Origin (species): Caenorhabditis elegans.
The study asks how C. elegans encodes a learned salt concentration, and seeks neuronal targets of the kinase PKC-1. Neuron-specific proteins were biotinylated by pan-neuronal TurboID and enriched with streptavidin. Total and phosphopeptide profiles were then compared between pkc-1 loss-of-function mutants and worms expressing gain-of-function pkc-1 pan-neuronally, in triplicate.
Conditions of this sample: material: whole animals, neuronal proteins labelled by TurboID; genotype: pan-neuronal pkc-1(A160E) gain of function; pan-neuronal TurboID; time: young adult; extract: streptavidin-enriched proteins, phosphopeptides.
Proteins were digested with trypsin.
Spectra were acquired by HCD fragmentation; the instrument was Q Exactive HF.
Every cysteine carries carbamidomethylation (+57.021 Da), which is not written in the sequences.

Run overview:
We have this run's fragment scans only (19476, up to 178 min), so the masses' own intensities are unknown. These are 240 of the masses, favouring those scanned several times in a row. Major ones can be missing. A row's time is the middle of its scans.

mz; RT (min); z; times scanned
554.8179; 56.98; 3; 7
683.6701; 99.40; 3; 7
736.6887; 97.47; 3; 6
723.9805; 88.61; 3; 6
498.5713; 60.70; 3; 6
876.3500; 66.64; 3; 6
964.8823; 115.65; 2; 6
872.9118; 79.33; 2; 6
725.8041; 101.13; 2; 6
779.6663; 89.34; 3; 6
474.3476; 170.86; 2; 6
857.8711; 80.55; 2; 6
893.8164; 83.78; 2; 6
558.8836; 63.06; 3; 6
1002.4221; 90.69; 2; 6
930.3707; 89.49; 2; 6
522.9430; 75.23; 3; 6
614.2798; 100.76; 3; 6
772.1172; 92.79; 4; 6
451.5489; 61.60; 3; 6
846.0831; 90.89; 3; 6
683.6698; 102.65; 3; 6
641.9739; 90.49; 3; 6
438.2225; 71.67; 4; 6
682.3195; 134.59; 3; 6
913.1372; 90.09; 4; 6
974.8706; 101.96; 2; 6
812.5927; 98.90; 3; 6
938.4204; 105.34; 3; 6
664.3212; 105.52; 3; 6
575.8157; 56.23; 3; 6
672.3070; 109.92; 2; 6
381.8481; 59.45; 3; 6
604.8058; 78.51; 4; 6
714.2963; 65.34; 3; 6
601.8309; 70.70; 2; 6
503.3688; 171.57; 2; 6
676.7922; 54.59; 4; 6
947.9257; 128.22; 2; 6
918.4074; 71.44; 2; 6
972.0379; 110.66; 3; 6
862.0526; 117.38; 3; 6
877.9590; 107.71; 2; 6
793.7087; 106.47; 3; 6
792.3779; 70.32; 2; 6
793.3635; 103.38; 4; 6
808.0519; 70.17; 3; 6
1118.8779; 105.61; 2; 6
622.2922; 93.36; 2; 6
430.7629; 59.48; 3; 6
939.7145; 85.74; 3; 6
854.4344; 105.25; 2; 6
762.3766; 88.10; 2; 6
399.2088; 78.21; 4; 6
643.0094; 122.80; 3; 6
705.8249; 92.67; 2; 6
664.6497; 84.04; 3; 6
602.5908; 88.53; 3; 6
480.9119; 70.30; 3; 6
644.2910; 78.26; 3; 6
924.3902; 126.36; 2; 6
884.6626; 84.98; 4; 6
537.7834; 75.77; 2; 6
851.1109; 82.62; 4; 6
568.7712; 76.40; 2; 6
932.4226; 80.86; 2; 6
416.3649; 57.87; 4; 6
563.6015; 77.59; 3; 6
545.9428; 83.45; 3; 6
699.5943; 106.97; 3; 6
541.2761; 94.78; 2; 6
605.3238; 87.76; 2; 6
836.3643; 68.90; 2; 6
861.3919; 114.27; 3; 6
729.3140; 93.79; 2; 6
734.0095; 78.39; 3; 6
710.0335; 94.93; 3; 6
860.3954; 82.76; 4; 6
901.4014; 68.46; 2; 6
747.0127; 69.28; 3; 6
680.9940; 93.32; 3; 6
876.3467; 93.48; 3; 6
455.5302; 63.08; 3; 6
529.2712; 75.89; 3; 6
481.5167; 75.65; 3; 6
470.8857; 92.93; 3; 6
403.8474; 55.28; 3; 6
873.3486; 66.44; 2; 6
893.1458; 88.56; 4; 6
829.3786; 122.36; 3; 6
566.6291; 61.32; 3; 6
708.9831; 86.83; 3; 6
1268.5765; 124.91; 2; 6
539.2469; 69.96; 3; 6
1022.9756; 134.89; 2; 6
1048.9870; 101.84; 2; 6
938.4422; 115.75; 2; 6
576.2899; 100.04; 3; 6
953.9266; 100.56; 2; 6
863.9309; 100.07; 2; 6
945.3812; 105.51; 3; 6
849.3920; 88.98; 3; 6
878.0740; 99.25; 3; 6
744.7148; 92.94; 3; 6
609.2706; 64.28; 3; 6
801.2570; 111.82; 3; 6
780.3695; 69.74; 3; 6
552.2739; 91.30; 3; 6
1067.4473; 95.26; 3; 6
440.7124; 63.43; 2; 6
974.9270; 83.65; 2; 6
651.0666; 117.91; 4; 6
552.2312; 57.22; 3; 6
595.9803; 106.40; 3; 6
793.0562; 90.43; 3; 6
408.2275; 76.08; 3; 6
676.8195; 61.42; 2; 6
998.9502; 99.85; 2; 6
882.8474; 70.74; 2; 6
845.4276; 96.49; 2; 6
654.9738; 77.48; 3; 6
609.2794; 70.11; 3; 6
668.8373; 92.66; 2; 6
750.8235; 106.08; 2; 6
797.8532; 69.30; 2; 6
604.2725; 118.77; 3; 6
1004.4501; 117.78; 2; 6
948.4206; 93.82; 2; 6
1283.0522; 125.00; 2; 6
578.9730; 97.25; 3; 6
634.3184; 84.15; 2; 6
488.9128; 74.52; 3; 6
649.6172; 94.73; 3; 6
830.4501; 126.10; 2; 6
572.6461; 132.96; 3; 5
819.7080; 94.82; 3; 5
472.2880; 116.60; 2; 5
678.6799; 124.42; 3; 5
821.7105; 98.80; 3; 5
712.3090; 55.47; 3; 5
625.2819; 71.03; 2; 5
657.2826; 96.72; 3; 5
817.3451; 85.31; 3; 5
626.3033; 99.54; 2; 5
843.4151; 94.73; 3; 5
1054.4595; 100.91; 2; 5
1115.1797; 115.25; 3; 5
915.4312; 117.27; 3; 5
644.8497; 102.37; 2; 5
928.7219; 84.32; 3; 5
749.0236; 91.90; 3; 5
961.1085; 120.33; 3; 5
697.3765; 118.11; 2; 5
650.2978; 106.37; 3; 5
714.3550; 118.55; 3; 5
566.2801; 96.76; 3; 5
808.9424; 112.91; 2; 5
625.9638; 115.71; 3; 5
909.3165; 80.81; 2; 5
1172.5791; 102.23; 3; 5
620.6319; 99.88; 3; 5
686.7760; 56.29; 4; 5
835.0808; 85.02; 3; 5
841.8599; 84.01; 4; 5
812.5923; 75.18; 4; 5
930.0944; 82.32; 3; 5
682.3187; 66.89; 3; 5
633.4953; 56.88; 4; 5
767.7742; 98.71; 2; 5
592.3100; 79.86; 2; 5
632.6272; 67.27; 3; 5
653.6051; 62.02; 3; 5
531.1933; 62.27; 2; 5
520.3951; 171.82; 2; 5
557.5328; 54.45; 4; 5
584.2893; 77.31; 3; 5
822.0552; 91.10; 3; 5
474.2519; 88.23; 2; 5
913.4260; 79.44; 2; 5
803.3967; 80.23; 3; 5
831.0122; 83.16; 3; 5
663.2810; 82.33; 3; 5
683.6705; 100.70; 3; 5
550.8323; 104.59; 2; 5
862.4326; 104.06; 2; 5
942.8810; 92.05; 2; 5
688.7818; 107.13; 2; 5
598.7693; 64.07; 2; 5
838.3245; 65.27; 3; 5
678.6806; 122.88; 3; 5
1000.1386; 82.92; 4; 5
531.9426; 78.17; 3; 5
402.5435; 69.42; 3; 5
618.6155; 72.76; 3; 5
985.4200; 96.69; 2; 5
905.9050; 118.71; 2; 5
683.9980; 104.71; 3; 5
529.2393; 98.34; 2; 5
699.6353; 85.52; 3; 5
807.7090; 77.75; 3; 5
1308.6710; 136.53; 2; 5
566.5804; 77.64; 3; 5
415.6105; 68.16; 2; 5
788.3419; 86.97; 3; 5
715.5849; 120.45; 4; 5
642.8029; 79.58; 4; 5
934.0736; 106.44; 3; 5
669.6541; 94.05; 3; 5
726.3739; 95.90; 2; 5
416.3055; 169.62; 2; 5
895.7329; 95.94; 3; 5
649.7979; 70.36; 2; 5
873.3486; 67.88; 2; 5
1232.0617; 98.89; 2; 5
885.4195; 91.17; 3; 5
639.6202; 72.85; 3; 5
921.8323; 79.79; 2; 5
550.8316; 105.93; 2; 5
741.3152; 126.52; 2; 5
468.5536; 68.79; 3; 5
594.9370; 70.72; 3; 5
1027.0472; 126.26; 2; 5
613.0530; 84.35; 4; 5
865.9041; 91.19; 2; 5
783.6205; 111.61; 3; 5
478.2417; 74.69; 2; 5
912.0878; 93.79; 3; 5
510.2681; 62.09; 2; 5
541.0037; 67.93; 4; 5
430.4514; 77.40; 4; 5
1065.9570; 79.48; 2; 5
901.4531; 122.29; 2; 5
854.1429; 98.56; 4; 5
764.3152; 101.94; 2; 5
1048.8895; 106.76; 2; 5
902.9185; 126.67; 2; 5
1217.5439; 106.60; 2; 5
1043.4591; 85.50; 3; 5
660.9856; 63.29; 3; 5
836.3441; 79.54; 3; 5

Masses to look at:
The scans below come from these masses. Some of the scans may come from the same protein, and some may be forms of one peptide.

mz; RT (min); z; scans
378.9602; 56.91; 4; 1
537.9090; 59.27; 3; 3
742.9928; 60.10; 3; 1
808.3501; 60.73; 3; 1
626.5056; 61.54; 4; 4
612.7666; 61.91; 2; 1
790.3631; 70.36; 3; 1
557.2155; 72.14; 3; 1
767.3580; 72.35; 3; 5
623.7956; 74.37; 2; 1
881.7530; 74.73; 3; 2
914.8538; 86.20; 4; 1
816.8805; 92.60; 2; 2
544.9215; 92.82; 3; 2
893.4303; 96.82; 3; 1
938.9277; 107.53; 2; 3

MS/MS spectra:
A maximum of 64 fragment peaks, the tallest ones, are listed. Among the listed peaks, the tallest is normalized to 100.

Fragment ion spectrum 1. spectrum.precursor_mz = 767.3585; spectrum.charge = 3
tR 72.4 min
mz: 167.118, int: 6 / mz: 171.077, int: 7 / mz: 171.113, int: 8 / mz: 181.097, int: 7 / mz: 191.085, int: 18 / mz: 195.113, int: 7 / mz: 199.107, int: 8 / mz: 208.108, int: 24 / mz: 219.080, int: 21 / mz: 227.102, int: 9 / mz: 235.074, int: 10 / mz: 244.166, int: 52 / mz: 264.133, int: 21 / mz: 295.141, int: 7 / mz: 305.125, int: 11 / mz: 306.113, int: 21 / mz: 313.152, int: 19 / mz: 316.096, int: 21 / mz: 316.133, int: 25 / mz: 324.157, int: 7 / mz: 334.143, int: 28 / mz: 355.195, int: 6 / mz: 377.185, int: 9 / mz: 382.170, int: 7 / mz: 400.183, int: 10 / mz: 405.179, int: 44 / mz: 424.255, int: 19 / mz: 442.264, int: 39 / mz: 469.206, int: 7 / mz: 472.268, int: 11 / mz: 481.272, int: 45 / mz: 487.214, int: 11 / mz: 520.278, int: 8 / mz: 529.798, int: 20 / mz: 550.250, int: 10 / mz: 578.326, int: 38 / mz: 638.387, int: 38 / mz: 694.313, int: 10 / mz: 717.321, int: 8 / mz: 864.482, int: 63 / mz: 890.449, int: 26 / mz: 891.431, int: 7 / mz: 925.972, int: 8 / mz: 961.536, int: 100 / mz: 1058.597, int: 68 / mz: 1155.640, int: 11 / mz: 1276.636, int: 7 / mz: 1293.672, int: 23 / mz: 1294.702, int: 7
Rank 1: VSM(+15.99)APSQSSSS(+79.97)PPPPEPVPTPK (0.35) / VSM(+15.99)APSQSS(+79.97)SSPPPPEPVPTPK (0.20) / VSM(+15.99)APSQSSS(+79.97)SPPPPEPVPTPK (0.15) / VSM(+15.99)APSQS(+79.97)SSSPPPPEPVPTPK (0.15)
Fragment matches (best match): 167.118: internal PP-CO | 171.113: internal PT-CO | 181.097: internal PT-H2O | 191.085: internal M(+15.99)A-CO | 195.113: internal PP | 199.107: internal PT | 219.080: internal M(+15.99)A | 227.102: internal PE | 235.074: internal SM(+15.99) | 244.166: y2 | 295.141: internal PSQ-H2O | 306.113: internal SM(+15.99)A | 313.152: internal PSQ | 316.133: b3-H2O | 324.157: internal PPE | 334.143: b3 | 377.185: a4 | 400.183: internal PSQS | 405.179: b4 | 424.255: y4-H2O | 442.264: y4 | 472.268: y9-H2O 2+ | 481.272: y9 2+ | 487.214: internal PSQSS | 520.278: internal PPEPV | 529.798: y10 2+ | 578.326: y11 2+ | 638.387: y6 | 717.321: b7 | 864.482: y8 | 961.536: y9 | 1058.597: y10 | 1155.640: y11

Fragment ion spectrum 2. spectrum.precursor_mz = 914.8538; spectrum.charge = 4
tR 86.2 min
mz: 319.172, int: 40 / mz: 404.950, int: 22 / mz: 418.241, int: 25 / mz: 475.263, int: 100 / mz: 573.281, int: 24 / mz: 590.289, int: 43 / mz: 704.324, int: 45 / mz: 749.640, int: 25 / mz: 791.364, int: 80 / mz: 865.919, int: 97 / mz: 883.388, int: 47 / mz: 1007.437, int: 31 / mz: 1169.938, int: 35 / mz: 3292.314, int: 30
Rank 1: KENEY(+79.97)DDGDEASVEEDHYDDLTSESNN(+0.98)GVGSR (0.60)
Fragment matches: 319.172: y3 | 418.241: y4 | 475.263: y5 | 590.289: y6 | 791.364: y8 | 1007.437: y10

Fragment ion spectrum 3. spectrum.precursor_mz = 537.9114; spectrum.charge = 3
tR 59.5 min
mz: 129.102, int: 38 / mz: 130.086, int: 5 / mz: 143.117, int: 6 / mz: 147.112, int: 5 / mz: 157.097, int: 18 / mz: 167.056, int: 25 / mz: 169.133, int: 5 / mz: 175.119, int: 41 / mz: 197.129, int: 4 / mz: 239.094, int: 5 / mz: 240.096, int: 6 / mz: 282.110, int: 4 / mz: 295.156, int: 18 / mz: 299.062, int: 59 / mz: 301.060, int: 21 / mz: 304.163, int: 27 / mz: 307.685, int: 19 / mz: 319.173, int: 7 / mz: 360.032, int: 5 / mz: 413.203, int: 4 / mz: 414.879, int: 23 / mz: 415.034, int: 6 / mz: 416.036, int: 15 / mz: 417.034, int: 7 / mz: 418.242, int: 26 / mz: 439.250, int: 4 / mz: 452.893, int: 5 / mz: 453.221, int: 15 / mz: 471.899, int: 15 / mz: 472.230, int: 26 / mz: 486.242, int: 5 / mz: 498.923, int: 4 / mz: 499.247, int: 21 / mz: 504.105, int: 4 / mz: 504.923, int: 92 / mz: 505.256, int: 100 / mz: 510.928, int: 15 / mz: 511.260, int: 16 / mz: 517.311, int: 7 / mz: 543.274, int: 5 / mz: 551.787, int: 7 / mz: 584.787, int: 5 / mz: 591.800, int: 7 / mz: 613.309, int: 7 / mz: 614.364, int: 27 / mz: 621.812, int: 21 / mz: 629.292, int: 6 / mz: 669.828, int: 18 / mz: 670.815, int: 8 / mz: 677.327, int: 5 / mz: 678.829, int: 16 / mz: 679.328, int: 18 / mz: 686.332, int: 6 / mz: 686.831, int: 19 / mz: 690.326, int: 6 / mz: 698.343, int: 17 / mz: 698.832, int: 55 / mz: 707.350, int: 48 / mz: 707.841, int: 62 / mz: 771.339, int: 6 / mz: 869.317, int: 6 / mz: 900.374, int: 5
Rank 1: SRQNT(+79.97)SDEPVVGSR (0.60) / SRQNTS(+79.97)DEPVVGSR (0.30) / S(+79.97)RQNTSDEPVVGSR (0.05)
Fragment matches (best match): 175.119: y1 | 307.685: y6 2+ | 319.173: y3 | 418.242: y4 | 486.242: b4 | 505.256: prec-H3PO4 3+ | 517.311: y5 | 614.364: y6 | 771.339: b7-H3PO4 | 869.317: b7 | 900.374: b8-H3PO4

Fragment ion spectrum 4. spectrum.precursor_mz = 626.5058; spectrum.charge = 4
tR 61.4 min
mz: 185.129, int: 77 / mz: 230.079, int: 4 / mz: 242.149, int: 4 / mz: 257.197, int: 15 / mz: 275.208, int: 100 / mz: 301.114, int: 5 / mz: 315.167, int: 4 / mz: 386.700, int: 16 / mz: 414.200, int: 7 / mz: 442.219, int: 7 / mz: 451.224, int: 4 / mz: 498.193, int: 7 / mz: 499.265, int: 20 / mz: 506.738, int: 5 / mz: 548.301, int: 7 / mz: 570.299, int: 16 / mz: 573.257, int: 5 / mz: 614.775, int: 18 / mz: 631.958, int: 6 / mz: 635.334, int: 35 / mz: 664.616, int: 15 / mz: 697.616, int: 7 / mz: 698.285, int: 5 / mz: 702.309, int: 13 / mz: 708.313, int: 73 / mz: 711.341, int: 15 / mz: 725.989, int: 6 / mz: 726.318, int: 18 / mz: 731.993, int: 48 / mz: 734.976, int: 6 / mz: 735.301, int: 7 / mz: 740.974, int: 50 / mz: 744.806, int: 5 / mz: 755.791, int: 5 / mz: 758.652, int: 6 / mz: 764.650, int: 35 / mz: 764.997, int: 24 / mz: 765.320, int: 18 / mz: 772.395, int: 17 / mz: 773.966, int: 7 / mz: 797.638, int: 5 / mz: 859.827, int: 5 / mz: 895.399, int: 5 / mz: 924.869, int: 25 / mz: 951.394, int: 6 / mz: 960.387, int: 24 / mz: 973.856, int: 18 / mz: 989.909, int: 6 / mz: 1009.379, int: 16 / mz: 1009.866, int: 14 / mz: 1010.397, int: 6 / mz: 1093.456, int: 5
Rank 1: LAGGDIRPDS(+79.97)DT(+79.97)DEEHSSADKK (0.99)
Fragment matches: 185.129: b2 | 230.079: internal GGD | 242.149: b3 | 257.197: y2-H2O | 275.208: y2 | 301.114: internal AGGD | 315.167: internal ADK | 386.700: y7 2+ | 414.200: b5 | 442.219: y8-H2O 2+ | 451.224: y8 2+ | 506.738: y9-H2O 2+ | 548.301: y5 | 573.257: y10 2+ | 614.775: y11-H3PO4 2+ | 635.334: y6 | 755.791: y13-H3PO4 2+ | 772.395: y7

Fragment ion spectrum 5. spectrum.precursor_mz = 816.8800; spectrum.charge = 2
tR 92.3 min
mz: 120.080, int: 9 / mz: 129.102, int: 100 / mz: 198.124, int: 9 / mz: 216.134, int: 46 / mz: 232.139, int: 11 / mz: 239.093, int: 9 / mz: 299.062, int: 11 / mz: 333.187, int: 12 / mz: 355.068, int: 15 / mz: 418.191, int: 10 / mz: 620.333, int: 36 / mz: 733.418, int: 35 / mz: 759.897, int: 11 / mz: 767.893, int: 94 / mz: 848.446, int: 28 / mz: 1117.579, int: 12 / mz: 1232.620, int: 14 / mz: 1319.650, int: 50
Rank 1: SKSDSS(+79.97)LDISSLTGR (0.55) / SKSDS(+79.97)SLDISSLTGR (0.40)
Fragment matches (best match): 198.124: b2-H2O | 216.134: b2 | 232.139: y2 | 333.187: y3 | 418.191: b4 | 620.333: y6 | 733.418: y7 | 767.893: prec-H3PO4 2+ | 848.446: y8 | 1117.579: y11-H3PO4 | 1319.650: y13-H3PO4

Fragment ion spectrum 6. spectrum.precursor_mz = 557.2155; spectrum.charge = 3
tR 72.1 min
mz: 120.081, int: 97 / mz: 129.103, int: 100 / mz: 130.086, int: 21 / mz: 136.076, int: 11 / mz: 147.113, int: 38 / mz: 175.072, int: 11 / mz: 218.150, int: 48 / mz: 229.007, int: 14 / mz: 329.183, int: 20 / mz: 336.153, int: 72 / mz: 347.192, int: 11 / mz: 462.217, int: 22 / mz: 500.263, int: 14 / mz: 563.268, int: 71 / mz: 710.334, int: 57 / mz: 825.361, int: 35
Rank 1: SSKEDS(+79.97)MDFTDEAK (0.65) / SS(+79.97)KEDSMDFTDEAK (0.15) / S(+79.97)SKEDSMDFTDEAK (0.15)
Fragment matches (best match): 120.081: imm F | 129.103: y1-H2O | 130.086: y1-NH3 | 147.113: y1 | 175.072: b2 | 218.150: y2 | 329.183: y3-H2O | 347.192: y3 | 462.217: y4 | 563.268: y5 | 710.334: y6 | 825.361: y7

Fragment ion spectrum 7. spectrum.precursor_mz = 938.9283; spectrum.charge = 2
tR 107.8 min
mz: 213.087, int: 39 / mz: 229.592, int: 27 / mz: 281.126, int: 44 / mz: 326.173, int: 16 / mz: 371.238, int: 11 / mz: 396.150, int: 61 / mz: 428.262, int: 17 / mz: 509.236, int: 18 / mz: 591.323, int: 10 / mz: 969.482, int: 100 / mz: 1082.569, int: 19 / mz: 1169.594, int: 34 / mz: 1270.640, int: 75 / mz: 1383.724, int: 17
Rank 1: S(+79.97)NPDITSISQYYGPVR (0.99)
Fragment matches: 213.087: internal PD | 281.126: b3-H3PO4 | 326.173: internal PDI | 371.238: y3 | 396.150: b4-H3PO4 | 428.262: y4 | 509.236: b5-H3PO4 | 591.323: y5 | 969.482: y8 | 1082.569: y9 | 1169.594: y10 | 1270.640: y11 | 1383.724: y12

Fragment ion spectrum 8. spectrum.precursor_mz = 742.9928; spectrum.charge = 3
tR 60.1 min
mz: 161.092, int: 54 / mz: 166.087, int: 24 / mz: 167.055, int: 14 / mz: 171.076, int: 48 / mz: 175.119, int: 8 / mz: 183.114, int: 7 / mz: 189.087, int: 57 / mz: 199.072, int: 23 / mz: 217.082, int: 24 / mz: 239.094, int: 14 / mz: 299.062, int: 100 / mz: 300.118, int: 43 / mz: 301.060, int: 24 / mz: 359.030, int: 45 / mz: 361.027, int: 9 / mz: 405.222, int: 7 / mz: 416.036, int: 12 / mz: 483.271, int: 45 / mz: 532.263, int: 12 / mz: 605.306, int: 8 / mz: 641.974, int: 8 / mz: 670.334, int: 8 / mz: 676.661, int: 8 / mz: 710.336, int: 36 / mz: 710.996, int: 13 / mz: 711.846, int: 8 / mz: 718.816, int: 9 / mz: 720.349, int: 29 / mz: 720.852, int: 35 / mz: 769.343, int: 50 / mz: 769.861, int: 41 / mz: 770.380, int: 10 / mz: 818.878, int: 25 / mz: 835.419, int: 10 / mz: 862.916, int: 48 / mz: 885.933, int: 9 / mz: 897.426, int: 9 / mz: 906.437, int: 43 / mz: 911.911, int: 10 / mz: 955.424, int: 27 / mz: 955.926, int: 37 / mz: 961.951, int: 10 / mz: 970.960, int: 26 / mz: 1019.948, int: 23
Rank 1: TSESGEVTEEDRPPS(+79.97)RNTR (0.60) / TSESGEVTEEDRPPSRNT(+79.97)R (0.40)
Fragment matches (best match): 161.092: a2 | 171.076: b2-H2O | 175.119: y1 | 189.087: b2 | 199.072: internal SE-H2O | 217.082: internal SE | 300.118: b3-H2O | 405.222: y7-H3PO4 2+ | 483.271: y8-H3PO4 2+ | 532.263: y8 2+ | 605.306: y10-H3PO4 2+ | 710.336: prec-H3PO4 3+ | 718.816: y11 2+ | 720.349: y12-H3PO4 2+ | 720.852: y12-H3PO4 2+ M+1 | 769.343: y12 2+ | 818.878: y13 2+ | 862.916: y15-H3PO4 2+ | 906.437: y16-H3PO4 2+ | 911.911: y15 2+ | 955.424: y16 2+ | 955.926: y16 2+ M+1 | 970.960: y17-H3PO4 2+ | 1019.948: y17 2+

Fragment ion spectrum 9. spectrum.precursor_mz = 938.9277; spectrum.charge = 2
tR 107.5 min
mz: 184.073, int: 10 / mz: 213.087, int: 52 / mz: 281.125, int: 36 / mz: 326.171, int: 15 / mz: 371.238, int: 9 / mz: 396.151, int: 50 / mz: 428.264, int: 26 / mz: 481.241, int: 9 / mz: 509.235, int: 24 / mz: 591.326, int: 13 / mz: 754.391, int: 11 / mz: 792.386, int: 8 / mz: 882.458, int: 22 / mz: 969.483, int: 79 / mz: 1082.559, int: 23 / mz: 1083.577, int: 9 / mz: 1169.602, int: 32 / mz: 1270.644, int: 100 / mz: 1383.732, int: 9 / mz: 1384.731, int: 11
The same precursor as scan 7 and at about the same time. Recurring here: that scan's y3, y4, y5, y8, y9, y10, y11 and y12.
Rank 1: S(+79.97)NPDITSISQYYGPVR (0.99)
Fragment matches: 184.073: b2-H3PO4 | 213.087: internal PD | 281.125: b3-H3PO4 | 326.171: internal PDI | 371.238: y3 | 396.151: b4-H3PO4 | 428.264: y4 | 509.235: b5-H3PO4 | 591.326: y5 | 754.391: y6 | 882.458: y7 | 969.483: y8 | 1082.559: y9 | 1169.602: y10 | 1270.644: y11 | 1383.732: y12 | 1384.731: y12 M+1

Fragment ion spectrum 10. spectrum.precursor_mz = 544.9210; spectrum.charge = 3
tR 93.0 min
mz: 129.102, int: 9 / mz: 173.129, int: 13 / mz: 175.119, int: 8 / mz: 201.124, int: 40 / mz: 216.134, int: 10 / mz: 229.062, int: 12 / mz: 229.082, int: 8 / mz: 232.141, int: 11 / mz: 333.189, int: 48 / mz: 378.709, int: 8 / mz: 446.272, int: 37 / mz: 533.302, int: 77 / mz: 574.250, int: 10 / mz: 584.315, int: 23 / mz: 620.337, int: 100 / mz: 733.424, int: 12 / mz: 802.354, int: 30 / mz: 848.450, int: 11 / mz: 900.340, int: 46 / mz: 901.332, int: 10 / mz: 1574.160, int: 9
Rank 1: SKS(+79.97)DSSLDISSLTGR (0.35) / SKSDS(+79.97)SLDISSLTGR (0.30) / SKSDSS(+79.97)LDISSLTGR (0.25) / S(+79.97)KSDSSLDISSLTGR (0.05)
Fragment matches (best match): 173.129: internal SL-CO | 175.119: y1 | 201.124: internal SL | 216.134: b2 | 232.141: y2 | 333.189: y3 | 446.272: y4 | 533.302: y5 | 574.250: b6-H3PO4 | 620.337: y6 | 733.424: y7 | 802.354: b8-H3PO4 | 848.450: y8 | 900.340: b8

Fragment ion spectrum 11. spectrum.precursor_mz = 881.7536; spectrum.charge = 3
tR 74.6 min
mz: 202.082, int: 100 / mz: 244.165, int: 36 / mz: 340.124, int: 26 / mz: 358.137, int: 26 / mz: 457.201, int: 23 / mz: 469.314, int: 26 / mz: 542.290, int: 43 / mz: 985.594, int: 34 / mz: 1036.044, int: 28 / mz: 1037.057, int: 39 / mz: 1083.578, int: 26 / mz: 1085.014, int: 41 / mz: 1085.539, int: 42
Rank 1: NSSSVLEECSSPSPVPPPRS(+79.97)PKPK (0.60)
Fragment matches: 202.082: b2 | 244.165: y2 | 358.137: b4-H2O | 457.201: b5-H2O | 469.314: y4 | 542.290: y9 2+ | 985.594: y9-H3PO4 | 1036.044: y19-H3PO4 2+ | 1083.578: y9 | 1085.014: y19 2+

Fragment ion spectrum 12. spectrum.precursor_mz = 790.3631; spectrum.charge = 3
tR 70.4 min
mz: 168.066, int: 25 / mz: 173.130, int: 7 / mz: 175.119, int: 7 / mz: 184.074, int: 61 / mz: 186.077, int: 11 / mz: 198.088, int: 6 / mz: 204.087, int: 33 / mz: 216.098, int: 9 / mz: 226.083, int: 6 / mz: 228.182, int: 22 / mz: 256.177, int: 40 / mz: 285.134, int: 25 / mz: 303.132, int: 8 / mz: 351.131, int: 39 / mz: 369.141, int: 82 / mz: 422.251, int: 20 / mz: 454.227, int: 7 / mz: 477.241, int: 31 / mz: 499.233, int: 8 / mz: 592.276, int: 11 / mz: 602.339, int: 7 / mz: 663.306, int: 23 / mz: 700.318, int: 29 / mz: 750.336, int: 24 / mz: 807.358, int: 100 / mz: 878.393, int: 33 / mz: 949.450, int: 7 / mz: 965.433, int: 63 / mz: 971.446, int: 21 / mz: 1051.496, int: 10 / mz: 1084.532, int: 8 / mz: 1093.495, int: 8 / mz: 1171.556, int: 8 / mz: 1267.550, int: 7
Rank 1: RVPS(+79.97)PTPSSLSSQSAGSADQSSR (0.90) / RVPSPT(+79.97)PSSLSSQSAGSADQSSR (0.05)
Fragment matches (best match): 175.119: y1 | 198.088: internal SQ-H2O | 216.098: internal SQ | 228.182: a2 | 256.177: b2 | 303.132: internal SSQ | 422.251: b4-H3PO4 | 477.241: y4 | 663.306: y6 | 700.318: b6-H2O | 750.336: y7 | 807.358: y8 | 878.393: y9 | 965.433: y10 | 1093.495: y11 | 1171.556: b11-H2O | 1267.550: y13

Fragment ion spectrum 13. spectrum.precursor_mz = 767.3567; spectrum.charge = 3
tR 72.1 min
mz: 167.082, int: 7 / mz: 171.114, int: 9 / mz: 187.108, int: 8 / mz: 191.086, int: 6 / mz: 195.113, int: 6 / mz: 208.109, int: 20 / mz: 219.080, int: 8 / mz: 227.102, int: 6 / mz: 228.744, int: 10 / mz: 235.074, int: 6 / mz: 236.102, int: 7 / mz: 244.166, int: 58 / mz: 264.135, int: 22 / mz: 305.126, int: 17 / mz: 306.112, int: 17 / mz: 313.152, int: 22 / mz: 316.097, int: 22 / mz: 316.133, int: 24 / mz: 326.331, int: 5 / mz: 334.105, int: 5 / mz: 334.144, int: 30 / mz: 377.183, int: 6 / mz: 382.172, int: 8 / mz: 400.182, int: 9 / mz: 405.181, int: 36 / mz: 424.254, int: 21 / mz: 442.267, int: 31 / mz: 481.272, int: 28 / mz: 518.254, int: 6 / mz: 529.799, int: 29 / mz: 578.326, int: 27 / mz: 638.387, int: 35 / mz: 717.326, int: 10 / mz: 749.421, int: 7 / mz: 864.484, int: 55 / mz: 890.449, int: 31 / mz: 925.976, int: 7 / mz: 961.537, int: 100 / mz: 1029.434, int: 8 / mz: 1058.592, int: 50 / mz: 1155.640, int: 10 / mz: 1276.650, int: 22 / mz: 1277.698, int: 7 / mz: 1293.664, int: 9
Rank 1: VSM(+15.99)APSQSSSS(+79.97)PPPPEPVPTPK (0.45) / VSM(+15.99)APSQSSS(+79.97)SPPPPEPVPTPK (0.20) / VSM(+15.99)APSQSS(+79.97)SSPPPPEPVPTPK (0.15) / VSM(+15.99)APSQS(+79.97)SSSPPPPEPVPTPK (0.15)
Fragment matches (best match): 187.108: b2 | 191.086: internal M(+15.99)A-CO | 195.113: internal PP | 219.080: internal M(+15.99)A | 227.102: internal PE | 235.074: internal SM(+15.99) | 244.166: y2 | 306.112: internal SM(+15.99)A | 313.152: internal PSQ | 316.133: b3-H2O | 334.144: b3 | 377.183: a4 | 400.182: internal PSQS | 405.181: b4 | 424.254: y4-H2O | 442.267: y4 | 481.272: y9 2+ | 529.799: y10 2+ | 578.326: y11 2+ | 638.387: y6 | 717.326: b7 | 749.421: y7-H2O | 864.484: y8 | 961.537: y9 | 1058.592: y10 | 1155.640: y11

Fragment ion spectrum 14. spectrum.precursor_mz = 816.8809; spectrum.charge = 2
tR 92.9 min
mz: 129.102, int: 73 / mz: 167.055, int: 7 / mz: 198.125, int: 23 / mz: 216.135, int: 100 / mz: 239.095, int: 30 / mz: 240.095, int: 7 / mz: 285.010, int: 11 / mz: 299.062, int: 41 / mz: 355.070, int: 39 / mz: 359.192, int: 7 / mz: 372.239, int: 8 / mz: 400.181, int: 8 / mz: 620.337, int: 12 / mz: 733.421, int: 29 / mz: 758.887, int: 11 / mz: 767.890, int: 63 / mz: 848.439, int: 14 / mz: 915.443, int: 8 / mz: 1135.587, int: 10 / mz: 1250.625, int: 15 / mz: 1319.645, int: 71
Rank 1: SKS(+79.97)DSSLDISSLTGR (0.85)
Fragment matches: 198.125: b2-H2O | 216.135: b2 | 359.192: internal SLTG | 400.181: b4-H3PO4 | 620.337: y6 | 733.421: y7 | 767.890: prec-H3PO4 2+ | 915.443: b9-H3PO4 | 1135.587: y11 | 1250.625: y12 | 1319.645: y13-H3PO4

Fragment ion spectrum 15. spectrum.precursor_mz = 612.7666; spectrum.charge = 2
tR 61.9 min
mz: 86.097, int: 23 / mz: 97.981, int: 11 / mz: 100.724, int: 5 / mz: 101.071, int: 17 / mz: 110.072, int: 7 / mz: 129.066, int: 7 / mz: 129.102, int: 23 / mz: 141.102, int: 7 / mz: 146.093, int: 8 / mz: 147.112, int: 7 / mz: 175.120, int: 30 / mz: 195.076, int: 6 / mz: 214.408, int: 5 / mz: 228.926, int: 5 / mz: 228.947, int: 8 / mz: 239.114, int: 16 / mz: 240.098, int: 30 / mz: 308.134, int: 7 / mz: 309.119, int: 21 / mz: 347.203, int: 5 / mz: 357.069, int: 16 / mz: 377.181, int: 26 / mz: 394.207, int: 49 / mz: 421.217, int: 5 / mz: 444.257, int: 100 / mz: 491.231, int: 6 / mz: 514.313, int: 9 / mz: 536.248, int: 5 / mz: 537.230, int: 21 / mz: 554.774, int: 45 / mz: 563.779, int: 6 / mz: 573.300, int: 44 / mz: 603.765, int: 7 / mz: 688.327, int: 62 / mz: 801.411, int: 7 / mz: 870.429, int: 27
Rank 1: QQS(+79.97)LDEPATR (0.99)
Fragment matches: 86.097: imm L/I | 101.071: a1 | 175.120: y1 | 239.114: b2-H2O | 240.098: b2-NH3 | 347.203: y3 | 444.257: y4 | 563.779: prec-H3PO4 2+ | 573.300: y5 | 603.765: prec-H2O 2+ | 688.327: y6 | 801.411: y7 | 870.429: y8-H3PO4

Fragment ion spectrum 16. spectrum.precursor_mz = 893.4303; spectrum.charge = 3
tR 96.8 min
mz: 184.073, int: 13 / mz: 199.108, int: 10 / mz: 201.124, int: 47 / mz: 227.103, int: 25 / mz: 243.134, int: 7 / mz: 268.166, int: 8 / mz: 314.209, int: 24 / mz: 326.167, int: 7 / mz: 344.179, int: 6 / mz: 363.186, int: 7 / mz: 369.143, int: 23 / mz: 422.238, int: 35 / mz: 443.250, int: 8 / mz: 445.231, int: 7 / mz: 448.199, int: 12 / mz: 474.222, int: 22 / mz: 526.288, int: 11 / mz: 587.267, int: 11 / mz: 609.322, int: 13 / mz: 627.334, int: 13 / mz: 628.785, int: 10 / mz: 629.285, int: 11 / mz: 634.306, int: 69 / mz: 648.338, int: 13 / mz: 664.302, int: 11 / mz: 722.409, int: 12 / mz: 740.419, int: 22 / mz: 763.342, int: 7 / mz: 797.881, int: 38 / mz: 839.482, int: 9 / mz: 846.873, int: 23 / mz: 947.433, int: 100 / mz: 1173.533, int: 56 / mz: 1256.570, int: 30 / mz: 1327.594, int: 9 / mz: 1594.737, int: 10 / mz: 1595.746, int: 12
Rank 1: TVIETTIVEPAVAT(+79.97)PEPSEPSSSEK (0.90)
Fragment matches: 199.108: internal EP-CO | 201.124: b2 | 227.103: internal EP | 243.134: internal IE | 268.166: internal PAV | 314.209: b3 | 344.179: internal IET | 363.186: y3 | 443.250: b4 | 445.231: internal IETT | 474.222: y9 2+ | 526.288: b5-H2O | 587.267: y11 2+ | 627.334: b6-H2O | 628.785: y12-H3PO4 2+ | 629.285: y12-H3PO4 2+ M+1 | 634.306: y6 | 664.302: y13-H3PO4 2+ | 740.419: b7-H2O | 763.342: y7 | 797.881: y16-H3PO4 2+ | 839.482: b8-H2O | 846.873: y16 2+ | 947.433: y9 | 1173.533: y11 | 1256.570: y12-H3PO4 | 1327.594: y13-H3PO4 | 1594.737: y16-H3PO4 | 1595.746: y16-H3PO4 M+1

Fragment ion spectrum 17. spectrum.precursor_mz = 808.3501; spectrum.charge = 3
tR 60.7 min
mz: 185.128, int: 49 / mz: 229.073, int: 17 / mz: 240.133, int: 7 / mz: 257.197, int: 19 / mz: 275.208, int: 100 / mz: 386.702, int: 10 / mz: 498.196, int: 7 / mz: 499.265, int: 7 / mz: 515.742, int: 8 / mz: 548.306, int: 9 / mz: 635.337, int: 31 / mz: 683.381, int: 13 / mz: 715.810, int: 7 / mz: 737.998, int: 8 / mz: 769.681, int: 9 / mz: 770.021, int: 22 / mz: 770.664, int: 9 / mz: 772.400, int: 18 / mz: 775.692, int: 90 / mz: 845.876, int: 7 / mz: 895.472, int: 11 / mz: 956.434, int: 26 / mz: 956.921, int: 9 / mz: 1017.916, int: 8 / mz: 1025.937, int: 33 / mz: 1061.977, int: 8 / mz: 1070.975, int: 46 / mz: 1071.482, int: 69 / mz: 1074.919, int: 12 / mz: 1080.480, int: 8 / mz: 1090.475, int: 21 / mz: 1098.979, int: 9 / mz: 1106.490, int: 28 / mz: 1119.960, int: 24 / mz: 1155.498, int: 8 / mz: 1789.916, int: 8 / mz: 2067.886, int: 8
Relative to scan 4, this peptide measures about 79.97 Da lighter. Recurring here: scan 4's b2, y2, y5, y6, y7 and y7 2+.
Rank 1: LAGGDIRPDS(+79.97)DTDEEHSSADKK (0.65) / LAGGDIRPDSDT(+79.97)DEEHSSADKK (0.25)
Fragment matches (best match): 185.128: b2 | 257.197: y2-H2O | 275.208: y2 | 386.702: y7 2+ | 515.742: y9 2+ | 548.306: y5 | 635.337: y6 | 683.381: b7 | 715.810: y13-H3PO4 2+ | 772.400: y7 | 775.692: prec-H3PO4 3+ | 845.876: b16-H3PO4 2+ | 895.472: b9 | 956.434: y17-H3PO4 2+ | 1025.937: b20-H3PO4 2+ | 1070.975: y20-H3PO4 2+ | 1071.482: y20-H3PO4 2+ M+1 | 1074.919: b20 2+ | 1106.490: y21-H3PO4 2+ | 1119.960: y20 2+ | 1155.498: y21 2+

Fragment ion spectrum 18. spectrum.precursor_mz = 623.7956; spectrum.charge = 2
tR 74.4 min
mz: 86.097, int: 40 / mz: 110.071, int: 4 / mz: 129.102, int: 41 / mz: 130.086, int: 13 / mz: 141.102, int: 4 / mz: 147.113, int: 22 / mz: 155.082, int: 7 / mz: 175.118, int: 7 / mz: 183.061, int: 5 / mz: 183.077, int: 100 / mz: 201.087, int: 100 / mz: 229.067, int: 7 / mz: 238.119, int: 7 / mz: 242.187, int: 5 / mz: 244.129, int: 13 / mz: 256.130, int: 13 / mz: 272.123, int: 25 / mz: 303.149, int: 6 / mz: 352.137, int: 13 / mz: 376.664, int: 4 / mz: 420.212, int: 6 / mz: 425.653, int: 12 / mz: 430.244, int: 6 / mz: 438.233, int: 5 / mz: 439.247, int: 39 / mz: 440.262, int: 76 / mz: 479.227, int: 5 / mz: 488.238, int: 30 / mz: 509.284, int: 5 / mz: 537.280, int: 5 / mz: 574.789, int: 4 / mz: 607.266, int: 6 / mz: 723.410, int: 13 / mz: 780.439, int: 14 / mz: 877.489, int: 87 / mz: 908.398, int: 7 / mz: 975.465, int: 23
Rank 1: (+42.01)-SAAPGTIS(+79.97)PPAR (0.98)
Fragment matches: 86.097: imm L/I | 155.082: internal PG | 175.118: y1 | 183.077: b2-H2O | 201.087: b2 | 238.119: internal PGT-H2O | 244.129: a3 | 256.130: internal PGT | 272.123: b3 | 439.247: y9-H3PO4 2+ | 440.262: y4 | 479.227: y9-H2O 2+ | 488.238: y9 2+ | 509.284: y5-H3PO4 | 607.266: y5 | 723.410: y7-H3PO4 | 780.439: y8-H3PO4 | 877.489: y9-H3PO4 | 975.465: y9

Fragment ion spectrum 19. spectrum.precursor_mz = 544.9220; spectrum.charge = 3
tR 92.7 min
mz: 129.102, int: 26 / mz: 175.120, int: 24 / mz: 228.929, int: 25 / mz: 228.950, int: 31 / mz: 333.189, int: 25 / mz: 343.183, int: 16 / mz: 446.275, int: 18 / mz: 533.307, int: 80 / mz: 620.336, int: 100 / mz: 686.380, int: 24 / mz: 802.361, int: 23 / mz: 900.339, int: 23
Rank 1: S(+79.97)KSDSSLDISSLTGR (0.25) / SKSDSS(+79.97)LDISSLTGR (0.20) / SKS(+79.97)DSSLDISSLTGR (0.20) / SKSDS(+79.97)SLDISSLTGR (0.20)
Fragment matches (best match): 175.120: y1 | 333.189: y3 | 446.275: y4 | 533.307: y5 | 620.336: y6 | 802.361: b8-H3PO4 | 900.339: b8

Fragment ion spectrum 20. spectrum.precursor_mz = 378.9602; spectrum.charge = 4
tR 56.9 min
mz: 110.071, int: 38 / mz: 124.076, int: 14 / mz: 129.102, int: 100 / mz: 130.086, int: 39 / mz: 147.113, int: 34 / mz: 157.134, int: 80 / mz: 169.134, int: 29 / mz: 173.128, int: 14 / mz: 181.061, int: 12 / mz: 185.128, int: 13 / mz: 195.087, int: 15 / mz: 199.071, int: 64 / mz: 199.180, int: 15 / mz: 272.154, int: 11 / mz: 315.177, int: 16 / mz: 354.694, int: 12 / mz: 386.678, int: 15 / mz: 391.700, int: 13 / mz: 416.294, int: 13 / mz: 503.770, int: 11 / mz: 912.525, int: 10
Rank 1: no peptide assigned

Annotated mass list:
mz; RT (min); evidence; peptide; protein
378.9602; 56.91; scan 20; unknown; -
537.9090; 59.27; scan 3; SRQNT(+79.97)SDEPVVGSR (site uncertain); tbc-2
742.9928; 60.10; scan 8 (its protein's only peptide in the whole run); TSESGEVTEEDRPPS(+79.97)RNTR (site uncertain); mel-28 (rests on one peptide)
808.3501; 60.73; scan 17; LAGGDIRPDS(+79.97)DTDEEHSSADKK (site uncertain); cec-1
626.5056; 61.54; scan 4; LAGGDIRPDS(+79.97)DT(+79.97)DEEHSSADKK; cec-1
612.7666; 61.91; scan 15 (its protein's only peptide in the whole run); QQS(+79.97)LDEPATR; Fibronectin type-III domain-containing protein (H2KZC1) (rests on one peptide)
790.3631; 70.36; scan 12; RVPS(+79.97)PTPSSLSSQSAGSADQSSR (site uncertain); pxf-1
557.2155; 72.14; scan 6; SSKEDS(+79.97)MDFTDEAK (site uncertain); pxf-1
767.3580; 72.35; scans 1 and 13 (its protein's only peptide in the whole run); VSM(+15.99)APSQSSSS(+79.97)PPPPEPVPTPK (site uncertain); pod-1 (rests on one peptide)
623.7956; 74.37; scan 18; (+42.01)-SAAPGTIS(+79.97)PPAR; tbc-2
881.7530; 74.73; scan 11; NSSSVLEECSSPSPVPPPRS(+79.97)PKPK (uncertain); tbc-2, if the peptide is right
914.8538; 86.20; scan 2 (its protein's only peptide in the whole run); KENEY(+79.97)DDGDEASVEEDHYDDLTSESNN(+0.98)GVGSR (uncertain); pod-1, if the peptide is right (rests on one peptide)
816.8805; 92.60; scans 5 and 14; SKS(+79.97)DSSLDISSLTGR; tbc-2
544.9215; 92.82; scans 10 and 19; SKS(+79.97)DSSLDISSLTGR (site uncertain); tbc-2
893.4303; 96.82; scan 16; TVIETTIVEPAVAT(+79.97)PEPSEPSSSEK; cec-1
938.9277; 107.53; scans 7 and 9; S(+79.97)NPDITSISQYYGPVR; pxf-1

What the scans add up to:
- Scans 3, 5, 10, 14, 18 and 19: 3 peptides of PH domain-containing protein (tbc-2, Q23419). These scans cover residues 2-13, 122-136 and 258-271 of its 908 residues. Scan 11 may belong here too.
- Scans 4, 16 and 17: 2 peptides of Chromo domain-containing protein cec-1 (cec-1, P34618). These scans cover residues 117-138 and 241-265 of its 304 residues.
- Scans 6, 7, 9 and 12: 3 peptides of Rap guanine nucleotide exchange factor (pxf-1, G5EDB9). These scans cover residues 739-752, 763-778 and 1192-1214 of its 1470 residues.